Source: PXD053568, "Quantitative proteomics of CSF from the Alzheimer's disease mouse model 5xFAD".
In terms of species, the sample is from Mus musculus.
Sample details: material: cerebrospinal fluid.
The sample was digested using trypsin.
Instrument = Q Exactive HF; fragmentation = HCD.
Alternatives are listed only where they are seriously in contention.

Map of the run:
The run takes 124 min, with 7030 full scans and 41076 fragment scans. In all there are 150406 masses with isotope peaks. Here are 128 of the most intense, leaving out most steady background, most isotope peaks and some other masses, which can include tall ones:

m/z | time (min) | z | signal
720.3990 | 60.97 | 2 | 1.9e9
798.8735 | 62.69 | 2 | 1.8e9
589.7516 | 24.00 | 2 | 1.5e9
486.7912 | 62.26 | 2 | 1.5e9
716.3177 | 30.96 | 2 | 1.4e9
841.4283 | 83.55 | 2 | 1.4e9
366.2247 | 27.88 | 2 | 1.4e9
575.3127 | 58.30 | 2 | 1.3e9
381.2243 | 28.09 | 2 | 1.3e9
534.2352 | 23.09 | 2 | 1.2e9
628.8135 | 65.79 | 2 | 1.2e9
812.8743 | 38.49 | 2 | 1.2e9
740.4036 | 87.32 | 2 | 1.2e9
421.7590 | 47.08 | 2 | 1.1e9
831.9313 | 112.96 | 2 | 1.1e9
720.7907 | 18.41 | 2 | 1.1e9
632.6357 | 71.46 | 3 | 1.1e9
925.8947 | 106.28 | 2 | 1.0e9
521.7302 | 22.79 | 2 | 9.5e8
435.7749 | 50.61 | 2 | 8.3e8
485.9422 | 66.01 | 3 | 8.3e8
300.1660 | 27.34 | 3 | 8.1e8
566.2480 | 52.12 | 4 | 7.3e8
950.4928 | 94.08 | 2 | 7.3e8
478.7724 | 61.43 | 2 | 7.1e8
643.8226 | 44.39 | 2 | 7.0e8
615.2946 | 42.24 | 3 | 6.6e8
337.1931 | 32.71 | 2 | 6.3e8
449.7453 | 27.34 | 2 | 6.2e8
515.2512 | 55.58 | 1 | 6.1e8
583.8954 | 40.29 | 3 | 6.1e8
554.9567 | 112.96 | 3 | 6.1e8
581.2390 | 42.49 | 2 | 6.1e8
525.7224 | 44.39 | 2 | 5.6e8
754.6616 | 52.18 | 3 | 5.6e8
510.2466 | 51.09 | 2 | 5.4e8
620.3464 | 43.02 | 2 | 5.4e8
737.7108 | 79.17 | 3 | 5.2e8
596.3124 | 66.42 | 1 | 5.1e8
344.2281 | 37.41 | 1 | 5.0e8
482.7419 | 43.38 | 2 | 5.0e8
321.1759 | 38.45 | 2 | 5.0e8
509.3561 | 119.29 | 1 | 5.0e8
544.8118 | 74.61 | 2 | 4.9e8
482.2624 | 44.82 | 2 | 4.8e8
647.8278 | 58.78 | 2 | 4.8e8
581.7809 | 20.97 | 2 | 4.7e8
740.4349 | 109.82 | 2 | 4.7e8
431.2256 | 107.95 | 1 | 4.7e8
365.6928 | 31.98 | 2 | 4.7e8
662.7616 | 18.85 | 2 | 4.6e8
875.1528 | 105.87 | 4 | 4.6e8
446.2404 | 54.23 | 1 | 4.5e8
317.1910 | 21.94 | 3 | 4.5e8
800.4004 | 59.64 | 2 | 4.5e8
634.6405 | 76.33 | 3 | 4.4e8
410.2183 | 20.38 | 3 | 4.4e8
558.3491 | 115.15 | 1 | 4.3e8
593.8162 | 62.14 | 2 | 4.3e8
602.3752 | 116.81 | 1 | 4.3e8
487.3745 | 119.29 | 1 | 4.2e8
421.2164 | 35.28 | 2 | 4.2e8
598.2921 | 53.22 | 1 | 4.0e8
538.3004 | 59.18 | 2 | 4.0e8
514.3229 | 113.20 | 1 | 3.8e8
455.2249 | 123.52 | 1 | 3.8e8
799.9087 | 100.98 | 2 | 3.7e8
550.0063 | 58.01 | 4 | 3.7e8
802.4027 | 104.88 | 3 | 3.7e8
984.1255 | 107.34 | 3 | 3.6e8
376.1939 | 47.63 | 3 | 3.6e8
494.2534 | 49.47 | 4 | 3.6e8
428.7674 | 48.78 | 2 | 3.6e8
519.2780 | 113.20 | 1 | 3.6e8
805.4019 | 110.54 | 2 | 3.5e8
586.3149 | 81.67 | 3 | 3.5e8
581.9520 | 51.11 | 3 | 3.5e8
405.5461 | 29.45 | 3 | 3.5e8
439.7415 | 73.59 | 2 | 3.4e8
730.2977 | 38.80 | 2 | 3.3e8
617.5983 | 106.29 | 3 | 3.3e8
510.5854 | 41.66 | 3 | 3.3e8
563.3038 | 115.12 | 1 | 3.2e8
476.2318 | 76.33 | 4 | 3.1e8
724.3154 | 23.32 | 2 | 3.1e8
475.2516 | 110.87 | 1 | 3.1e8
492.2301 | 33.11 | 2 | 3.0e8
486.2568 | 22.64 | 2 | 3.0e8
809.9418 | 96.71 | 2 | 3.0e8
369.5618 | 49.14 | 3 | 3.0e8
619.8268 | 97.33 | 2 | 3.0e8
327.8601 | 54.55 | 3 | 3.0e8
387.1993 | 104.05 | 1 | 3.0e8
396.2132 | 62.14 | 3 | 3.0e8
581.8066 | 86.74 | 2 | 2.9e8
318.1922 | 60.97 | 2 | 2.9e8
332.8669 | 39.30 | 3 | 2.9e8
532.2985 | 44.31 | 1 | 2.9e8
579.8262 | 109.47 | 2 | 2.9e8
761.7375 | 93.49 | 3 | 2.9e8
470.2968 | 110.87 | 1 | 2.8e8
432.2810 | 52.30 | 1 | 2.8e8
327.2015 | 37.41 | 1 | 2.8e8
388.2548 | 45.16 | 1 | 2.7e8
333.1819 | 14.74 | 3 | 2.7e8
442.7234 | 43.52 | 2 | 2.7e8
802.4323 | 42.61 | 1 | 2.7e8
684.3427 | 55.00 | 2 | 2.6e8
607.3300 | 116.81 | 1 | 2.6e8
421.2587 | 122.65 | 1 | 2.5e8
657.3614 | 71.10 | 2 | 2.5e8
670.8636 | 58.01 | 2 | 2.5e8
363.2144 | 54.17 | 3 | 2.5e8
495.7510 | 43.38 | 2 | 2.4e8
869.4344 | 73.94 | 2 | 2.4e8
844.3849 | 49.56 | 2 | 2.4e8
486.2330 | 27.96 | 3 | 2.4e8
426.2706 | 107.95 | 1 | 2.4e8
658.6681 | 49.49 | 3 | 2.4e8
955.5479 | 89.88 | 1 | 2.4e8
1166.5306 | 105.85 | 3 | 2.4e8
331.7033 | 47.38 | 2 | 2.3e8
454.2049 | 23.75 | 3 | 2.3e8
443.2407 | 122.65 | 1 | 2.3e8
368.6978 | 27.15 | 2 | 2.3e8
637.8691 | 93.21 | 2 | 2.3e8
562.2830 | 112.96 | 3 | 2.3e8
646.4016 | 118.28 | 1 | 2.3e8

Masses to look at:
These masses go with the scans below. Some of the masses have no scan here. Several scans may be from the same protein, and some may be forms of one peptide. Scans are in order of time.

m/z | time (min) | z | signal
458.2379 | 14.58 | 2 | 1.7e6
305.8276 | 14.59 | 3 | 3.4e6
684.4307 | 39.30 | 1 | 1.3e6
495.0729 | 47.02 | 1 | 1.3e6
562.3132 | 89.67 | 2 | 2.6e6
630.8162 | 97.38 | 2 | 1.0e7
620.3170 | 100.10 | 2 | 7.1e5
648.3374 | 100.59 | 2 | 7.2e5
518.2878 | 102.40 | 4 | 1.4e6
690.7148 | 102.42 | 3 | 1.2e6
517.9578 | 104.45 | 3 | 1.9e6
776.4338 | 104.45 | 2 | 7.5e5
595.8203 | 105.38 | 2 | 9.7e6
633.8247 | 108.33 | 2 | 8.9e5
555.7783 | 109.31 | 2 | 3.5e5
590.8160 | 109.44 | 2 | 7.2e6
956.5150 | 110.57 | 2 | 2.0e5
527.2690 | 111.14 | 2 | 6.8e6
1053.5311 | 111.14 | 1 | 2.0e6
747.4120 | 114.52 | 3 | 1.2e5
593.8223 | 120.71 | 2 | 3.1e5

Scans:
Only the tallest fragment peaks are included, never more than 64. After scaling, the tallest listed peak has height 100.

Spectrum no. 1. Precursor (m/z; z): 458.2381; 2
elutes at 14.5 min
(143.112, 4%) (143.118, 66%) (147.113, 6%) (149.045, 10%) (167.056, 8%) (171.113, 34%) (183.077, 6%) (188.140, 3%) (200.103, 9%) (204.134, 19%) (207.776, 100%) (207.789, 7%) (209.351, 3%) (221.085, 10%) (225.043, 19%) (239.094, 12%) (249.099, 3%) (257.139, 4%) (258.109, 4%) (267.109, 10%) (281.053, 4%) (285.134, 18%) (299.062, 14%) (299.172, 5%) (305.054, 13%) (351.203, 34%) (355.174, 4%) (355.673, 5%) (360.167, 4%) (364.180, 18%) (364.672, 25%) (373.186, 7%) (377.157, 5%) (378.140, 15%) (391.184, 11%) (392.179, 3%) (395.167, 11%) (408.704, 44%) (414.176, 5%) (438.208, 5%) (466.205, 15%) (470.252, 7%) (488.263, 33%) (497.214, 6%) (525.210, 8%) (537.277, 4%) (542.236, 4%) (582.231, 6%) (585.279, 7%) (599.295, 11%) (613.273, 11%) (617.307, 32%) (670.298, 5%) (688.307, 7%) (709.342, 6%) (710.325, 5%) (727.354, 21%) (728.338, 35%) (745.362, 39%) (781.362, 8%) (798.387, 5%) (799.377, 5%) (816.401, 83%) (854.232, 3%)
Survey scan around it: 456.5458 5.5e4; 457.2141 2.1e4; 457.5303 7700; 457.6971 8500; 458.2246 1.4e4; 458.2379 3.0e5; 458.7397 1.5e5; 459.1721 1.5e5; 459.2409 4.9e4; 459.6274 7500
Annotated peaks: 816.40 [y7], 143.12 [a2], 408.70 [y7 2+], 745.36 [y6], 728.34 [y6-NH3], 171.11 [b2], 351.20 [y3], 488.26 [y4], 617.31 [y5], 364.67 [y6-NH3 2+], 727.35 [y6-H2O], 204.13 [y2], 364.18 [y6-H2O 2+], 285.13 [int HF], 466.21 [int AQEH], 599.30 [y5-H2O], 395.17 [int QEH], 267.11 [int EH], 200.10 [int AQ], 373.19 [y6 2+], 470.25 [y4-H2O], 147.11 [y1], 799.38 [y7-NH3], 299.17 [b3], 414.18 [int EHF], 798.39 [y7-H2O], 377.16 [int QEH-H2O], 258.11 [int QE], 542.24 [int QEHF], 257.14 [int HF-CO], 249.10 [int EH-H2O]
Ranking:
1) VAQEHFGK, 0.99
Protein: Serotransferrin (Tf, Q921I1) (or a close relative)

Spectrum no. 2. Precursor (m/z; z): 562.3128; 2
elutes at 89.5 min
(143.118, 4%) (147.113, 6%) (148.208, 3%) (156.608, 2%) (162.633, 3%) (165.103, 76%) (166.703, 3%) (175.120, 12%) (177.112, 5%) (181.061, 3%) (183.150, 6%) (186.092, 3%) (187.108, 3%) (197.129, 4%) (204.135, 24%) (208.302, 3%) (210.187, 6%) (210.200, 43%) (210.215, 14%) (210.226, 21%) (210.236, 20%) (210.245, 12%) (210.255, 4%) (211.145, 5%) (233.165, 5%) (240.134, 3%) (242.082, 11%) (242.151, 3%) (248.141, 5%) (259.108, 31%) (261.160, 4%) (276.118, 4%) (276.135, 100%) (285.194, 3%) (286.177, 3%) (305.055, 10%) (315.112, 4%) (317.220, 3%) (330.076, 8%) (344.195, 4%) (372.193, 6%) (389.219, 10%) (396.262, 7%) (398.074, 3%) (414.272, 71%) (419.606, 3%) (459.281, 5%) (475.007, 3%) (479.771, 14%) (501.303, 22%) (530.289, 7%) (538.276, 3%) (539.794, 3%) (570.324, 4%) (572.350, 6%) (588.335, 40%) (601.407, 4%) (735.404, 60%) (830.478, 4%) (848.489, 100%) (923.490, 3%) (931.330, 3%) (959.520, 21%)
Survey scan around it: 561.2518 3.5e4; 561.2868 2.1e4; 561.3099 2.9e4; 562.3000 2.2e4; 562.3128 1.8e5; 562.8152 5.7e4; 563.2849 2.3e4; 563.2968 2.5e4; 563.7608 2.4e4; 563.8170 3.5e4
Annotated peaks: 276.14 [b2], 848.49 [y8], 414.27 [y4], 735.40 [y7], 588.34 [y6], 259.11 [b2-NH3], 204.14 [y2], 501.30 [y5], 959.52 [y9-NH3], 479.77 [y9-H2O 2+], 389.22 [b3], 396.26 [y4-H2O], 147.11 [y1], 372.19 [b3-NH3], 183.15 [int PL-CO], 211.15 [int PL], 248.14 [a2], 233.17 [int LF-CO], 830.48 [y8-H2O], 261.16 [int LF], 570.32 [y6-H2O], 187.11 [y2-NH3], 242.15 [y5-H2O 2+], 317.22 [y3]
Ranking:
1) FQLFSSPLGK, 0.99
Protein: Serotransferrin (Tf, Q921I1)

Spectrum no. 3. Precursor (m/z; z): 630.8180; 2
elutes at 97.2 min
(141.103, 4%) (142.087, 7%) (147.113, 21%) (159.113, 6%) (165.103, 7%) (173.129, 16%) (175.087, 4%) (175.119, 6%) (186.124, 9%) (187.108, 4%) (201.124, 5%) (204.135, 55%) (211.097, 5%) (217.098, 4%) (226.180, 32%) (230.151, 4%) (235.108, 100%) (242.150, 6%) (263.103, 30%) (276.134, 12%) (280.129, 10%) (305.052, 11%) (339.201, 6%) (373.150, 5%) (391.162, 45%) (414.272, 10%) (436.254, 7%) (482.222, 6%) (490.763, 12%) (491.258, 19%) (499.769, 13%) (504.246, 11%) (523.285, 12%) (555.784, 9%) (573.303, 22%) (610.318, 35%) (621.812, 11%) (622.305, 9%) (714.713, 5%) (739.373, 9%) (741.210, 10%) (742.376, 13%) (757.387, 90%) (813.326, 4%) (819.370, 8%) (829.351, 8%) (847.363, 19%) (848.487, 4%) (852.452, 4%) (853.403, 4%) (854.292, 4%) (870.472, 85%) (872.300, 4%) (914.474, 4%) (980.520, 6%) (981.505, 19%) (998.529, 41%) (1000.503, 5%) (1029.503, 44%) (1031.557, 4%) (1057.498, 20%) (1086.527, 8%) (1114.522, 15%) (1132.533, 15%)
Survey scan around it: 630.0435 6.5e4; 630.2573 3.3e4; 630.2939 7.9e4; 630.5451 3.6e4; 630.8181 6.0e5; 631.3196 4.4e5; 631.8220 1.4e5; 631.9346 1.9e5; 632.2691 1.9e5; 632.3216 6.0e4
Annotated peaks: none made
Ranking: unassigned

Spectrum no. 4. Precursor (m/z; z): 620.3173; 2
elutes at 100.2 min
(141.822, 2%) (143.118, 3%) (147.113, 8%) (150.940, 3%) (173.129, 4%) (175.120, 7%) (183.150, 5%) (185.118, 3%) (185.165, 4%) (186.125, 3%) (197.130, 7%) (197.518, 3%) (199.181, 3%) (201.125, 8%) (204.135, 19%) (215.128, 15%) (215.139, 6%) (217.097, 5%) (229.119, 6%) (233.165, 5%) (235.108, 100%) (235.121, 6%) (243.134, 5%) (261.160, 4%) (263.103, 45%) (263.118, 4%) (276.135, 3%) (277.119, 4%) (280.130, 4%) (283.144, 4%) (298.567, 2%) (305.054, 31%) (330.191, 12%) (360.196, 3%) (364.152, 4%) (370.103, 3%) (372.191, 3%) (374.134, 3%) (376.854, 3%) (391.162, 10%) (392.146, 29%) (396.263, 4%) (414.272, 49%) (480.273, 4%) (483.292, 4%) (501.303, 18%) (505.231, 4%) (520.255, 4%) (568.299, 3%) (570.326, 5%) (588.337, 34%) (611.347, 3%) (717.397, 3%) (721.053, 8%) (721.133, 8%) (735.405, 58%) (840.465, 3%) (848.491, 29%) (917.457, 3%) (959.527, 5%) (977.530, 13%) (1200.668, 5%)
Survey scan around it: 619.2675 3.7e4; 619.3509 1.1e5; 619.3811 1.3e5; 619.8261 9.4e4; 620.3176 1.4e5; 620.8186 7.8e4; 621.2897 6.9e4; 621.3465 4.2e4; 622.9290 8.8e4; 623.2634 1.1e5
Against scan 2, the neutral mass is about 116.01 Da heavier. The peaks in common include scan 2's y1, y2, y4, y5, y6, y7 and y8. Moved by the same mass: that scan's b2 to 392.15 (b3 here), b3 to 505.23 (b4 here).
Annotated peaks: 235.11 [a2], 735.41 [y7], 414.27 [y4], 263.10 [b2], 588.34 [y6], 848.49 [y8], 392.15 [b3], 204.14 [y2], 501.30 [y5], 977.53 [y9], 147.11 [y1], 215.14 [int Q(deam)L-CO], 243.13 [int Q(deam)L], 570.33 [y6-H2O], 959.53 [y9-H2O], 233.17 [int LF-CO], 396.26 [y4-H2O], 483.29 [y5-H2O], 505.23 [b4], 277.12 [int FQ(deam)], 261.16 [int LF], 364.15 [a3], 374.13 [b3-H2O], 717.40 [y7-H2O], 186.13 [y2-H2O]
Ranking:
1) DFQ(deam)LFSSPLGK, 0.99
Protein: Serotransferrin (Tf, Q921I1)

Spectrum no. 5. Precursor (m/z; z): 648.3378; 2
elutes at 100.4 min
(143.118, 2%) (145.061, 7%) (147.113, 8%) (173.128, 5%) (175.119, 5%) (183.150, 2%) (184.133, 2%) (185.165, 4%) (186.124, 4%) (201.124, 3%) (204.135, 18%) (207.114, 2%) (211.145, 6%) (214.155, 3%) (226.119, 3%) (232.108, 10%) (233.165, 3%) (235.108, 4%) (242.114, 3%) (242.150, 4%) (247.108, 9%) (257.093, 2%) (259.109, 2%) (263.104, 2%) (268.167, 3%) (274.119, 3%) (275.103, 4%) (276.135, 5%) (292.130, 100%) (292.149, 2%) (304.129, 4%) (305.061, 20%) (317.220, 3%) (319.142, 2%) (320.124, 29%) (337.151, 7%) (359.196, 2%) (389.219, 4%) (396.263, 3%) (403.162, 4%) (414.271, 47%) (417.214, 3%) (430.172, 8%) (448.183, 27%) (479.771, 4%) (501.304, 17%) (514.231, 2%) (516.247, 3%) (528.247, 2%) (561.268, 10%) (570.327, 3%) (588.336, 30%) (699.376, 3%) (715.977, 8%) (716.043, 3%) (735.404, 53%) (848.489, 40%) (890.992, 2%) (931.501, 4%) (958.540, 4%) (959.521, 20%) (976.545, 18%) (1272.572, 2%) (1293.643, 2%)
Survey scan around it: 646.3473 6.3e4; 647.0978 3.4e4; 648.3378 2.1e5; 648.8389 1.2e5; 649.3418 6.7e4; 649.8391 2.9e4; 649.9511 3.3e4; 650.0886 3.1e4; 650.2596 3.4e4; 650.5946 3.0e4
Compared with scan 4, this peptide measures about 56.04 Da heavier. The peaks in common include scan 4's y1, y2, y4, y5, y6, y7 and y8. Moved by the same mass: scan 4's b3 to 448.18, b4 to 561.27.
Annotated peaks: 292.13 [a2], 735.40 [y7], 414.27 [y4], 848.49 [y8], 588.34 [y6], 320.12 [b2], 448.18 [b3], 959.52 [y9-NH3], 976.55 [y9], 204.14 [y2], 501.30 [y5], 561.27 [b4], 147.11 [y1], 430.17 [b3-H2O], 145.06 [a1], 211.15 [int PL], 276.14 [int FQ], 958.54 [y9-H2O], 235.11 [int FS], 242.15 [y5-H2O 2+], 389.22 [int FQL], 479.77 [y9-H2O 2+], 186.12 [y2-H2O], 317.22 [y3], 268.17 [int PLG], 396.26 [y4-H2O], 570.33 [y6-H2O], 183.15 [int PL-CO], 207.11 [int FS-CO]
Ranking:
1) (cam)-DFQLFSSPLGK, 0.55
2) D(cam)FQLFSSPLGK, 0.10
3) anything else, 0.35
Protein: Serotransferrin (Tf, Q921I1), if the peptide is right

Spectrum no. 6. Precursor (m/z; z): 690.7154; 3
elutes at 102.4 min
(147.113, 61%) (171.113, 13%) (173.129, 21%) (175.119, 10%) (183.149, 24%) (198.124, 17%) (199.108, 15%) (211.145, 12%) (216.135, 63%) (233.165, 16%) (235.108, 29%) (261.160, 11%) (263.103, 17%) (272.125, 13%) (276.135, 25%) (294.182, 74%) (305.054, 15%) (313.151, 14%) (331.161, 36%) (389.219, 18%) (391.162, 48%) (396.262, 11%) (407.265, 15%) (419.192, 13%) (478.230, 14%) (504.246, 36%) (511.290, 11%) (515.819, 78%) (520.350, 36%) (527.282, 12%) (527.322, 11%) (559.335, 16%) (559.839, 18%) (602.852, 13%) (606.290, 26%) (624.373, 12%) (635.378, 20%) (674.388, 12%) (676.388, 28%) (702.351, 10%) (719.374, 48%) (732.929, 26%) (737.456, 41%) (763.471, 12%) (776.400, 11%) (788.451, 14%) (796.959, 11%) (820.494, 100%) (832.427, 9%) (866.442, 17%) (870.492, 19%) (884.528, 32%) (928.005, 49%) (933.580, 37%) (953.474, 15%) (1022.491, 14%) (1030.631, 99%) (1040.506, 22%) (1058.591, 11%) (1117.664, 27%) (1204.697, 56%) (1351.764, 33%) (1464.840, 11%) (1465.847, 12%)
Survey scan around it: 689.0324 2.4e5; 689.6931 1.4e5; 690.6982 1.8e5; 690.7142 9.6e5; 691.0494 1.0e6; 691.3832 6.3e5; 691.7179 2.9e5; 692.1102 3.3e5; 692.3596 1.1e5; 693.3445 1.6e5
Annotated peaks: 820.49 [y7], 1030.63 [y9], 515.82 [y9 2+], 294.18 [y2], 216.14 [b2], 147.11 [y1], 1204.70 [y11], 928.01 [y16 2+], 391.16 [int DFQ], 719.37 [b6], 933.58 [y8], 504.25 [int DFQL], 520.35 [y4], 331.16 [b3], 1351.76 [y12], 235.11 [int FS], 676.39 [y12 2+], 1117.66 [y10], 606.29 [b5], 732.93 [y13 2+], 276.14 [int FQ], 183.15 [int PL-CO], 1040.51 [b9], 635.38 [y5], 870.49 [y15 2+], 389.22 [int FQL], 559.84 [y10 2+ isotope], 866.44 [b7], 198.12 [b2-H2O], 263.10 [int DF], 233.17 [int LF-CO], 559.34 [y10 2+], 407.27 [y3], 953.47 [b8], 199.11 [b2-NH3], 478.23 [b4], 313.15 [b3-H2O], 788.45 [y14-NH3 2+], 1022.49 [b9-H2O], 602.85 [y11 2+], 419.19 [int FSSP], 171.11 [int LG], 272.13 [int SSP], 763.47 [y6], 624.37 [int PLGKDL], 1465.85 [y13 isotope], 211.15 [int PL], 396.26 [int PLGK], 261.16 [int LF], 511.29 [int PLGKD], 796.96 [y14 2+], 1464.84 [y13], 702.35 [b6-NH3]
Ranking:
1) SKDFQLFSSPLGKDLLFK, 0.99
Protein: Serotransferrin (Tf, Q921I1)

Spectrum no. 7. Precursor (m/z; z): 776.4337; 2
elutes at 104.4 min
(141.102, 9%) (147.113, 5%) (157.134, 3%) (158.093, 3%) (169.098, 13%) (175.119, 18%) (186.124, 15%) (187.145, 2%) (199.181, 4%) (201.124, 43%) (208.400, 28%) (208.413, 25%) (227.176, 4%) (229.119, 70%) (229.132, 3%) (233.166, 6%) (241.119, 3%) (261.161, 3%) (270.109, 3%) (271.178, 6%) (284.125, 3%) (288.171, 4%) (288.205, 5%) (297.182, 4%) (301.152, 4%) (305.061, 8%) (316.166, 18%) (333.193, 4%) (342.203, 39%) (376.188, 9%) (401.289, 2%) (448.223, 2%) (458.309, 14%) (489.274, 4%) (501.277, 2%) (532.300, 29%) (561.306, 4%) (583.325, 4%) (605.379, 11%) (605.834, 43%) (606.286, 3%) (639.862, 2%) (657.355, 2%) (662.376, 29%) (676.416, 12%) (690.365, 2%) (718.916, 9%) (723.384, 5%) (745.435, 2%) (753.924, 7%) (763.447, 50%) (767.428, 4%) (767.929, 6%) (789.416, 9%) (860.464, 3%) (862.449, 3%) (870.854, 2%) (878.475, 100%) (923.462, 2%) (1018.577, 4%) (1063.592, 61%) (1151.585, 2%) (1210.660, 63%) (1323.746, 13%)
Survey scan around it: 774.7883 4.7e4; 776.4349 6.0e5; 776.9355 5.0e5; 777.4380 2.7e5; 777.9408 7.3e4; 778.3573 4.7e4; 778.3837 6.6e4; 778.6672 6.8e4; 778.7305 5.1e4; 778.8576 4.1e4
Annotated peaks: 878.48 [y8], 229.12 [b2], 1210.66 [y10], 1063.59 [y9], 763.45 [y7], 201.12 [a2], 605.83 [y10 2+], 342.20 [b3], 532.30 [y9 2+], 662.38 [y11 2+], 175.12 [y1], 458.31 [y4], 1323.75 [y11], 676.42 [y6], 605.38 [y5], 789.42 [b6], 718.92 [y12 2+], 271.18 [y2-NH3], 767.93 [parent-H2O 2+ isotope], 233.17 [int LF-CO], 288.21 [y2], 199.18 [int LL-CO], 561.31 [int LFK(cam)D], 301.15 [int K(cam)D], 227.18 [int LL], 489.27 [b4], 767.43 [parent-H2O 2+], 333.19 [int FK(cam)], 158.09 [y1-NH3], 261.16 [int LF], 860.46 [y8-H2O], 401.29 [y3], 1151.59 [b10], 448.22 [int FK(cam)D], 745.44 [y7-H2O]
Ranking:
1) DLLFK(cam)DSAFGLLR, 0.90
Protein: Serotransferrin (Tf, Q921I1)

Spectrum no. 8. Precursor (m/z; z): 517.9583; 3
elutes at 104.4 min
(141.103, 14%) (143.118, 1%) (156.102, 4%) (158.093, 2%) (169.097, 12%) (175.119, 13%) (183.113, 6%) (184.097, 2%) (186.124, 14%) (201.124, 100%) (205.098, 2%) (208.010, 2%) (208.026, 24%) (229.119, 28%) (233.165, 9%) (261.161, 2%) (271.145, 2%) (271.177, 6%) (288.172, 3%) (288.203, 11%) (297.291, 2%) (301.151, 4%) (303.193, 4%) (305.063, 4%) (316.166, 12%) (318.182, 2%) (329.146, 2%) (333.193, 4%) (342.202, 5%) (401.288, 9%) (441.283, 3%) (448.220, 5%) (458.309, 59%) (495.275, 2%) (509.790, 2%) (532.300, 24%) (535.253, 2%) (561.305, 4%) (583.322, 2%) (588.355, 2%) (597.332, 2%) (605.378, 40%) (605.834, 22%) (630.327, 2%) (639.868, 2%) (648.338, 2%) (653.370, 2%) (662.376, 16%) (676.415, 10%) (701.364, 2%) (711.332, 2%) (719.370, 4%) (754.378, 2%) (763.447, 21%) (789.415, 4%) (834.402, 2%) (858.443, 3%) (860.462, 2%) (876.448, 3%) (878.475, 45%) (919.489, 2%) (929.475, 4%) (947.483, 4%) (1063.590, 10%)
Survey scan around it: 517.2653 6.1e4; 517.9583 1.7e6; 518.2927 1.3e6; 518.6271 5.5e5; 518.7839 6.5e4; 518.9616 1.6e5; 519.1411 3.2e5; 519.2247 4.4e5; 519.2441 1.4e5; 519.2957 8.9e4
The same neutral mass as scan 7, in a different charge state and at about the same time. The peaks in common include that scan's y5, y6, y7, y8, y9, y9 2+, y10 2+ and y11 2+.
Annotated peaks: 201.12 [a2], 458.31 [y4], 878.48 [y8], 605.38 [y5], 229.12 [b2], 532.30 [y9 2+], 605.83 [y10 2+], 763.45 [y7], 662.38 [y11 2+], 175.12 [y1], 288.20 [y2], 1063.59 [y9], 676.42 [y6], 401.29 [y3], 233.17 [int LF-CO], 271.18 [y2-NH3], 342.20 [b3], 448.22 [int FK(cam)D], 789.42 [b6], 301.15 [int K(cam)D], 947.48 [b8], 561.31 [int LFK(cam)D], 929.48 [b8-H2O], 303.19 [y5 2+], 333.19 [int FK(cam)], 858.44 [b7-H2O], 876.45 [b7], 441.28 [y4-NH3], 860.46 [y8-H2O], 535.25 [int FK(cam)DS], 261.16 [int LF], 205.10 [int FG], 158.09 [y1-NH3], 318.18 [int FGL], 919.49 [a8], 653.37 [y11-H2O 2+], 588.36 [y5-NH3]
Ranking:
1) DLLFK(cam)DSAFGLLR, 0.90
Protein: Serotransferrin (Tf, Q921I1)

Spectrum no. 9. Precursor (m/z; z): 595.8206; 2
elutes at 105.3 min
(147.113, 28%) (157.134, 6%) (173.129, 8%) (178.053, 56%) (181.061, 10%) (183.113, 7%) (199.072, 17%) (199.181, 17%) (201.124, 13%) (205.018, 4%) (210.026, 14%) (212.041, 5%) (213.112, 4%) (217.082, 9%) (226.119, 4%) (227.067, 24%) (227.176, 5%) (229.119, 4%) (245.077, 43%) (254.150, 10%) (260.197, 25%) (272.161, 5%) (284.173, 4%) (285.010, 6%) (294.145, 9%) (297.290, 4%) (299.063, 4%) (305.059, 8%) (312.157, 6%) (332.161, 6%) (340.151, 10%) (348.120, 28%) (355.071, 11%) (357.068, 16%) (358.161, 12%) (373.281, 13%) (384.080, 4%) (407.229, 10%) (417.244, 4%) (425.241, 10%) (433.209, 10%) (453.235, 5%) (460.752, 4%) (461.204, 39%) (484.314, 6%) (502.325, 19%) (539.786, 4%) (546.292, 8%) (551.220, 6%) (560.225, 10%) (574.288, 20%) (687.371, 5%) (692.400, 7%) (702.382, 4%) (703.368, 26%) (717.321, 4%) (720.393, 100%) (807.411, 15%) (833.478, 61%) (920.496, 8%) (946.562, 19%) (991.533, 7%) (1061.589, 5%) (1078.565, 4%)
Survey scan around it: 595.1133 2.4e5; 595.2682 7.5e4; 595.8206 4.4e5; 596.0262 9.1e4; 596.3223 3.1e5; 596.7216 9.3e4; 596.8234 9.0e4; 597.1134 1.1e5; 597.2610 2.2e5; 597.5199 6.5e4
Annotated peaks: 720.39 [y5], 833.48 [y6], 245.08 [b2], 461.20 [int IW(diox)E], 147.11 [y1], 348.12 [int W(diox)E], 703.37 [y5-NH3], 260.20 [y2], 227.07 [b2-H2O], 574.29 [int LIW(diox)E], 502.33 [y4], 946.56 [y7], 199.18 [int LI-CO], 201.12 [int DL-CO], 373.28 [y3], 358.16 [b3], 340.15 [b3-H2O], 217.08 [a2], 332.16 [int IW(diox)], 484.31 [y4-H2O], 227.18 [int LI], 1061.59 [y8], 453.24 [b4-H2O], 702.38 [y5-H2O], 229.12 [int DL], 417.24 [y6 2+]
Ranking:
1) EDLIW(diox)EILK, 0.90
Protein: Serotransferrin (Tf, Q921I1)

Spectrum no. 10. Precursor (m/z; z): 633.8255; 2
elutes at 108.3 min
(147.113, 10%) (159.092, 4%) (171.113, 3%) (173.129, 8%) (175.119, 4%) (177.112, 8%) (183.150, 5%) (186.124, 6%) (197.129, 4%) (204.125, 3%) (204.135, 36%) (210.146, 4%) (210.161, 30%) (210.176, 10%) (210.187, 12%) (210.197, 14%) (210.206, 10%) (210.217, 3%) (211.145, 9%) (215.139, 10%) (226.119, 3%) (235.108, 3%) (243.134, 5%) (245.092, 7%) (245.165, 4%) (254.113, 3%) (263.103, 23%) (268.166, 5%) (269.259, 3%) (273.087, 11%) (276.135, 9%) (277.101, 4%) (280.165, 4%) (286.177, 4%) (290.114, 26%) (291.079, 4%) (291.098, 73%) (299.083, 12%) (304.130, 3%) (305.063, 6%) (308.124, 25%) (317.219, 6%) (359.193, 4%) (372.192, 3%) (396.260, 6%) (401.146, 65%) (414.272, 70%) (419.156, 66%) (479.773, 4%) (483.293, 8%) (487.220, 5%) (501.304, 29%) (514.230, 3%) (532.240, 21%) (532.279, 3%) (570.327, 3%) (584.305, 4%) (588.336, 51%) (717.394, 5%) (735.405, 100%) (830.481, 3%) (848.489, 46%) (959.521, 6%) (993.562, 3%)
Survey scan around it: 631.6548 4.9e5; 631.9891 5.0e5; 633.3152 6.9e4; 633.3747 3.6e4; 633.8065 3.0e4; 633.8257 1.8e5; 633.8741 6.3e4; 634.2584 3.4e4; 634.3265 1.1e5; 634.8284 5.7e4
Relative to scan 4, the neutral mass is about 27.02 Da heavier. Shared peaks include scan 4's y1, y2, y4, y5, y6, y7 and y8. Shifted by that mass: scan 4's b3 to 419.16, b4 to 532.24.
Annotated peaks: 735.41 [y7], 291.10 [b2], 414.27 [y4], 419.16 [b3], 401.15 [b3-H2O], 588.34 [y6], 848.49 [y8], 204.14 [y2], 501.30 [y5], 263.10 [a2], 532.24 [b4], 273.09 [b2-H2O], 147.11 [y1], 211.15 [int PL], 276.14 [int FQ], 483.29 [y5-H2O], 317.22 [y3], 959.52 [y9-NH3], 186.12 [y2-H2O], 396.26 [y4-H2O], 183.15 [int PL-CO], 717.39 [y7-H2O], 268.17 [int PLG], 479.77 [y9-H2O 2+], 235.11 [int FS], 830.48 [y8-H2O], 514.23 [b4-H2O], 570.33 [y6-H2O], 171.11 [int LG]
Ranking:
1) (fo)-DFQLFSSPLGK, 0.85
2) anything else, 0.15
Protein: Serotransferrin (Tf, Q921I1)

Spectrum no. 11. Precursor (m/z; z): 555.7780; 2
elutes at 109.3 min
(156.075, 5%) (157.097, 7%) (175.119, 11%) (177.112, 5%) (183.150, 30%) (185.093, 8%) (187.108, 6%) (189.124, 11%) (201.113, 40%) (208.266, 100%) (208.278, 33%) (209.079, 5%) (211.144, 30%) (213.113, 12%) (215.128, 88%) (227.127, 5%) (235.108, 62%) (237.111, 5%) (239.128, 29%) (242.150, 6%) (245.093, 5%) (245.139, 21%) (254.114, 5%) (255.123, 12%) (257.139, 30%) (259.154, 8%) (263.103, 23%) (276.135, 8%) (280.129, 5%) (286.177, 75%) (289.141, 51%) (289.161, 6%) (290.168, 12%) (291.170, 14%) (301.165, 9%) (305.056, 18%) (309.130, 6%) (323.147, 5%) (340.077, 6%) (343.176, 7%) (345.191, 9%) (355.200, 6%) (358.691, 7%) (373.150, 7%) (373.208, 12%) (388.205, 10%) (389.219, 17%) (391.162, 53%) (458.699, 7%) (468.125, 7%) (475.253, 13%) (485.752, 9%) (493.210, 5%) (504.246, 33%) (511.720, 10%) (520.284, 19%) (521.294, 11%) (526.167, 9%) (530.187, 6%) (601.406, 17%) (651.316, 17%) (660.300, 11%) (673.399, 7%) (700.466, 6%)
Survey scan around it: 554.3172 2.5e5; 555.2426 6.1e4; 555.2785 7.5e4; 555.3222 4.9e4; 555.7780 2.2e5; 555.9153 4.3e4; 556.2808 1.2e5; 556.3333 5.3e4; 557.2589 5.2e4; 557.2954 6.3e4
Annotated peaks: 286.18 [y3], 235.11 [a2], 391.16 [b3], 504.25 [b4], 263.10 [b2], 389.22 [int FQL], 651.32 [b5], 373.21 [y4], 189.12 [y2], 373.15 [b3-H2O], 355.20 [y4-H2O], 245.09 [b2-H2O]
Ranking:
1) DFQLFSSPLG, 0.99
Protein: Serotransferrin (Tf, Q921I1)

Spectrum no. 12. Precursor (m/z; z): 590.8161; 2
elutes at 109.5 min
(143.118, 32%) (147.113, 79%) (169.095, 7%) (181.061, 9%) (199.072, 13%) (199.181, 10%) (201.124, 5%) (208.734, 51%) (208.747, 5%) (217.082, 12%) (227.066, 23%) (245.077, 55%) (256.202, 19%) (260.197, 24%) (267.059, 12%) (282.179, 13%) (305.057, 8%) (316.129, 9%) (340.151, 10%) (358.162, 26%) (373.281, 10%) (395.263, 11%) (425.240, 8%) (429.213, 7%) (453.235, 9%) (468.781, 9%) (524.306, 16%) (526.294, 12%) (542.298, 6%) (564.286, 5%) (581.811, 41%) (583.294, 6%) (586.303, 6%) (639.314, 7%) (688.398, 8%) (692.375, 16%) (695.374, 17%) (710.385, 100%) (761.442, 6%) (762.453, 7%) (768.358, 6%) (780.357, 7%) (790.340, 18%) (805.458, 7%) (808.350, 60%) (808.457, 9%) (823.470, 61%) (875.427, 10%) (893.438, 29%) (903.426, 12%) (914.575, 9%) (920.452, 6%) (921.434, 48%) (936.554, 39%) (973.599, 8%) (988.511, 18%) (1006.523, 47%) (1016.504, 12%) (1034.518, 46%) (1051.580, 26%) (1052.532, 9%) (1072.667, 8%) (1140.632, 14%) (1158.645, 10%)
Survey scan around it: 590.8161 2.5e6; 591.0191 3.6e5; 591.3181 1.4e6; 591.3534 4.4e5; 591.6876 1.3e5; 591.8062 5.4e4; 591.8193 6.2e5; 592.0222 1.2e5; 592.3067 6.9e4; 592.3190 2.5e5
Compared with scan 9, this peptide measures about 10.01 Da lighter. Recurring here: that scan's b2, b3, y1, y2 and y3. Shifted by that mass: that scan's y5 to 710.39, y6 to 823.47, y7 to 936.55, y8 to 1051.58.
Annotated peaks: 710.39 [y5], 147.11 [y1], 823.47 [y6], 808.35 [b6], 245.08 [b2], 921.43 [b7], 1006.52 [a8], 1034.52 [b8], 581.81 [parent-H2O 2+], 936.55 [y7], 893.44 [a7], 358.16 [b3], 1051.58 [y8], 260.20 [y2], 227.07 [b2-H2O], 790.34 [b6-H2O], 524.31 [y4], 692.38 [y5-H2O], 1016.50 [b8-H2O], 526.29 [y8 2+], 217.08 [a2], 903.43 [b7-H2O], 373.28 [y3], 340.15 [b3-H2O], 468.78 [y7 2+], 453.24 [b4-H2O], 805.46 [y6-H2O], 639.31 [b5-H2O], 780.36 [a6]
Ranking:
1) EDLIWEILK plus a sodium ion in place of a proton (+21.982 Da), site not determined, 0.90
Protein: Serotransferrin (Tf, Q921I1)

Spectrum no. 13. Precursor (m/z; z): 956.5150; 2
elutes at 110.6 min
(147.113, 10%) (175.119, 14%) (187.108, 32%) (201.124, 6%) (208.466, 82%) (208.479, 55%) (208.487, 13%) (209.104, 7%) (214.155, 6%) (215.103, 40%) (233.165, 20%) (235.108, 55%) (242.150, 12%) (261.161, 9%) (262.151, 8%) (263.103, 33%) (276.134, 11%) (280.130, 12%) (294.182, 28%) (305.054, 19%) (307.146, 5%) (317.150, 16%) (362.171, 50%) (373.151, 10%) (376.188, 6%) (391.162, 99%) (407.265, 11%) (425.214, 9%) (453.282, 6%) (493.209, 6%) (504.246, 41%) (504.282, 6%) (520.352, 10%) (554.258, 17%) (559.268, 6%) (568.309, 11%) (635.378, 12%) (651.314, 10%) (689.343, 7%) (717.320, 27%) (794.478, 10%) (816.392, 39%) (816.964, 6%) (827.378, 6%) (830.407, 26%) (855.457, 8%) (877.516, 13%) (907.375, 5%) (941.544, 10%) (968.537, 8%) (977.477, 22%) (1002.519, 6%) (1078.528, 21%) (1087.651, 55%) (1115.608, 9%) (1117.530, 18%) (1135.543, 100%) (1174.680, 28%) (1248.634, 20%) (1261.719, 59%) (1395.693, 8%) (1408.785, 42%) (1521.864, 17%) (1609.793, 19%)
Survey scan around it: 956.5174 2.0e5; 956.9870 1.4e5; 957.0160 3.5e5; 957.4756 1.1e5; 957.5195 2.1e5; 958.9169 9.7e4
Relative to scan 6, this peptide measures about 158.11 Da lighter. The peaks in common include that scan's y1, y2, y3, y4 and y5.
Annotated peaks: 391.16 [b3], 1261.72 [y11], 1087.65 [y9], 235.11 [a2], 1408.79 [y12], 504.25 [b4], 263.10 [b2], 294.18 [y2], 1174.68 [y10], 1521.86 [y13], 877.52 [y7], 635.38 [y5], 568.31 [int PLGK(cam)D], 407.27 [y3], 651.31 [b5], 147.11 [y1], 520.35 [y4], 373.15 [b3-H2O], 453.28 [int PLGK(cam)]
Ranking:
1) DFQLFSSPLGK(cam)DLLFK, 0.70
2) anything else, 0.30
Protein: Serotransferrin (Tf, Q921I1), if the peptide is right

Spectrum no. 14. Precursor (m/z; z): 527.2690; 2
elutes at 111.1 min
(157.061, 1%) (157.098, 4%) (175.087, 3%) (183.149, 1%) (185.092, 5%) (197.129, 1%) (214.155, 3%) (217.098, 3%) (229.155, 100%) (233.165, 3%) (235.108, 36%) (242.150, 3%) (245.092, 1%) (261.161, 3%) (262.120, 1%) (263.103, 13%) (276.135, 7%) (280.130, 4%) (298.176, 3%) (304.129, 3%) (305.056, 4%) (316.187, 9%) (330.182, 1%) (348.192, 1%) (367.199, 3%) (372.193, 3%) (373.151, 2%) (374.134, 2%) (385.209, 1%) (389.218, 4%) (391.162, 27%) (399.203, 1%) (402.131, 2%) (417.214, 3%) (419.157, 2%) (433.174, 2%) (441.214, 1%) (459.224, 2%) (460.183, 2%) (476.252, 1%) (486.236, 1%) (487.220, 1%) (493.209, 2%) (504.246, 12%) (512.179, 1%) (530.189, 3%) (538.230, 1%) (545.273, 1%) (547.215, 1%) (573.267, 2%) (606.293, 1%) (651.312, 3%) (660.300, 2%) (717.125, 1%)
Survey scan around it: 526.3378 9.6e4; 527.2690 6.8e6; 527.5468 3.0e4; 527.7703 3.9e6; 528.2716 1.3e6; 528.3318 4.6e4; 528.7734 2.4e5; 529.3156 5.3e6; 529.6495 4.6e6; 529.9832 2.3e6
Relative to scan 11, this peptide measures about 57.02 Da lighter. The peaks in common include that scan's b2, b3, b4 and b5. Moved by the same mass: scan 11's y3 to 229.16 (y2 here), y4 to 316.19 (y3 here).
Annotated peaks: 229.16 [y2], 235.11 [a2], 391.16 [b3], 263.10 [b2], 504.25 [b4], 316.19 [y3], 276.14 [int FQ], 185.09 [int SP], 389.22 [int FQL], 157.10 [int SP-CO], 242.15 [int QL], 651.31 [b5], 261.16 [int LF], 233.17 [int LF-CO], 298.18 [y3-H2O], 214.16 [int QL-CO], 373.15 [b3-H2O], 374.13 [b3-NH3], 245.09 [b2-H2O], 487.22 [b4-NH3], 348.19 [int LFS], 486.24 [b4-H2O], 330.18 [int LFS-H2O], 385.21 [y4-H2O], 476.25 [a4]
Ranking:
1) DFQLFSSPL, 0.99
Protein: Serotransferrin (Tf, Q921I1)

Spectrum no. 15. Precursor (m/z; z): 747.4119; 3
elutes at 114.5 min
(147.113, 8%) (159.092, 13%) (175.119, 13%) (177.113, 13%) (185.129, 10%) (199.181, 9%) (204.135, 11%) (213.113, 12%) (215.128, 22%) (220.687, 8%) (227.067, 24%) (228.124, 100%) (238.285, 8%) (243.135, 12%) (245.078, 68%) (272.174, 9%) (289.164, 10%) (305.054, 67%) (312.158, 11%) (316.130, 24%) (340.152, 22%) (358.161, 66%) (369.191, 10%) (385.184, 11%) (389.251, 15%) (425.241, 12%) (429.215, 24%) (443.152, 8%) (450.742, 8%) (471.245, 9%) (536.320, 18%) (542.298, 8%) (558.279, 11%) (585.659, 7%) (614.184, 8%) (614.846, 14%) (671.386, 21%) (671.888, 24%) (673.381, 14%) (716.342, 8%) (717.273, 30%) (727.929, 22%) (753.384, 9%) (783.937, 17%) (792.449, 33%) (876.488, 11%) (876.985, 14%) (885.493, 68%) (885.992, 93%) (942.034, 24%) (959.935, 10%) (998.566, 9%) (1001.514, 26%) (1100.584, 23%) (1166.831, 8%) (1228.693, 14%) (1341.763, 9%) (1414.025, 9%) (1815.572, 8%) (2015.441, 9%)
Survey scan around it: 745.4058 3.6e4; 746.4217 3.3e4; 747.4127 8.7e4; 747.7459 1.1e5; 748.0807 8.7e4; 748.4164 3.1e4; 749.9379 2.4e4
Relative to scan 9, the neutral mass is about 1049.59 Da heavier. Shared peaks include that scan's b2, b3 and y1. Moved by the same mass, divided by the ion's charge: scan 9's y6 2+ to 942.03 (y16 2+ here).
Annotated peaks: 885.99 [y15 2+ isotope], 245.08 [b2], 885.49 [y15 2+], 358.16 [b3], 792.45 [y14 2+], 1001.51 [y9], 429.22 [int IWE], 227.07 [b2-H2O], 671.89 [y12 2+ isotope], 942.03 [y16 2+], 316.13 [int WE], 1100.58 [y10], 727.93 [y13 2+], 340.15 [b3-H2O], 671.39 [y12 2+], 536.32 [y5], 783.94 [y14-NH3 2+], 389.25 [y4], 673.38 [y6], 876.99 [y15-NH3 2+], 614.85 [y11 2+], 1228.69 [y11], 159.09 [imm. W], 243.14 [int EI], 876.49 [y15-H2O 2+], 204.14 [y2], 998.57 [y17 2+], 471.25 [b4], 1341.76 [y12], 542.30 [int LIWE], 147.11 [y1]
Ranking:
1) EDLIWEILKVAQEHFGKGK, 0.99
Protein: Serotransferrin (Tf, Q921I1)

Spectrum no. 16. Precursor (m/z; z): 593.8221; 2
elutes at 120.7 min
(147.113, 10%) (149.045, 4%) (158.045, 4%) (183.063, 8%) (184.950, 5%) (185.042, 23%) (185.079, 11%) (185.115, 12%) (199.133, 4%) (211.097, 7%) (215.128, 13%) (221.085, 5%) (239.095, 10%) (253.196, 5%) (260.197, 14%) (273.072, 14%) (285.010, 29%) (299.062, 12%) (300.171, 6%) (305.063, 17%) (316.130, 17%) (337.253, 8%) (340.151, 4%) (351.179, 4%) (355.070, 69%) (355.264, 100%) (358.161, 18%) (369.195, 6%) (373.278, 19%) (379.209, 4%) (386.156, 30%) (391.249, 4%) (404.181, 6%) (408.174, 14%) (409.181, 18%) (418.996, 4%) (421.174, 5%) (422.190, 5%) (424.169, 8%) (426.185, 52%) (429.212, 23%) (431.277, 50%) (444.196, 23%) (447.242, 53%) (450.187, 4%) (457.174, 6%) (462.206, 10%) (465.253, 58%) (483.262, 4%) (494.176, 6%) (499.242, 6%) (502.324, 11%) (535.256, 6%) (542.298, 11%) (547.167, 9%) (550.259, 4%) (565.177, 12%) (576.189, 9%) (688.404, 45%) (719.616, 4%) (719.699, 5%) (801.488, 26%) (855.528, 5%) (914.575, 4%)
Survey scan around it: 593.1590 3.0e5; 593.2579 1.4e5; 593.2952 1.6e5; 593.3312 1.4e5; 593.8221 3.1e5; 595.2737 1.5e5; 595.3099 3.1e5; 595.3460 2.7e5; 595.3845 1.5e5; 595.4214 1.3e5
Compared with scan 9, this peptide measures about 4.00 Da lighter. Recurring here: that scan's y1, y2, y3 and y4.
Annotated peaks: 688.40 [y5], 386.16 [b3], 801.49 [y6], 429.21 [int IWE], 373.28 [y3], 358.16 [a3], 273.07 [b2], 260.20 [y2], 502.32 [y4], 542.30 [int LIWE], 147.11 [y1], 499.24 [b4], 914.58 [y7], 158.05 [b1]
Ranking:
1) (fo)-EDLIWEILK, 0.90
Protein: Serotransferrin (Tf, Q921I1)

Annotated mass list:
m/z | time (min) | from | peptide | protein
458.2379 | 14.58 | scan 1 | VAQEHFGK | Tf (or a close relative)
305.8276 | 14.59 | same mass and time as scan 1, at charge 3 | VAQEHFGK | Tf (or a close relative)
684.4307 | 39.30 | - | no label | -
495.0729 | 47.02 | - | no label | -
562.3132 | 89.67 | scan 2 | FQLFSSPLGK | Tf
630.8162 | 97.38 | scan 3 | no label | -
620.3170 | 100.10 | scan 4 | DFQ(deam)LFSSPLGK | Tf
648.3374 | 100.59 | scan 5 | (cam)-DFQLFSSPLGK (uncertain) | Tf, if the peptide is right
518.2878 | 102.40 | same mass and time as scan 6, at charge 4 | SKDFQLFSSPLGKDLLFK | Tf
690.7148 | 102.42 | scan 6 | SKDFQLFSSPLGKDLLFK | Tf
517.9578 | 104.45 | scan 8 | DLLFK(cam)DSAFGLLR | Tf
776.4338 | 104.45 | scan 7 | DLLFK(cam)DSAFGLLR | Tf
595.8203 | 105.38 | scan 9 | EDLIW(diox)EILK | Tf
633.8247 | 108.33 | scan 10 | (fo)-DFQLFSSPLGK | Tf
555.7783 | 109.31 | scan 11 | DFQLFSSPLG | Tf
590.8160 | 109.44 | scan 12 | EDLIWEILK plus a sodium ion in place of a proton (+21.982 Da), site not determined | Tf
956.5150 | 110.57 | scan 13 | DFQLFSSPLGK(cam)DLLFK (uncertain) | Tf, if the peptide is right
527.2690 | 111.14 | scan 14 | DFQLFSSPL | Tf
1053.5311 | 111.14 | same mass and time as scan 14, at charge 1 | DFQLFSSPL | Tf
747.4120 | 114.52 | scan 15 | EDLIWEILKVAQEHFGKGK | Tf
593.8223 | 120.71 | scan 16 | (fo)-EDLIWEILK | Tf

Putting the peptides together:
- Scans 1, 2, 4, 6, 7, 8, 9, 10, 11, 12, 14, 15 and 16: 9 peptides of Serotransferrin (Tf, Q921I1). These scans cover residues 279-323 of its 697 residues. 1 of the peptides could also come from a close relative. Scans 5 and 13 may belong here too.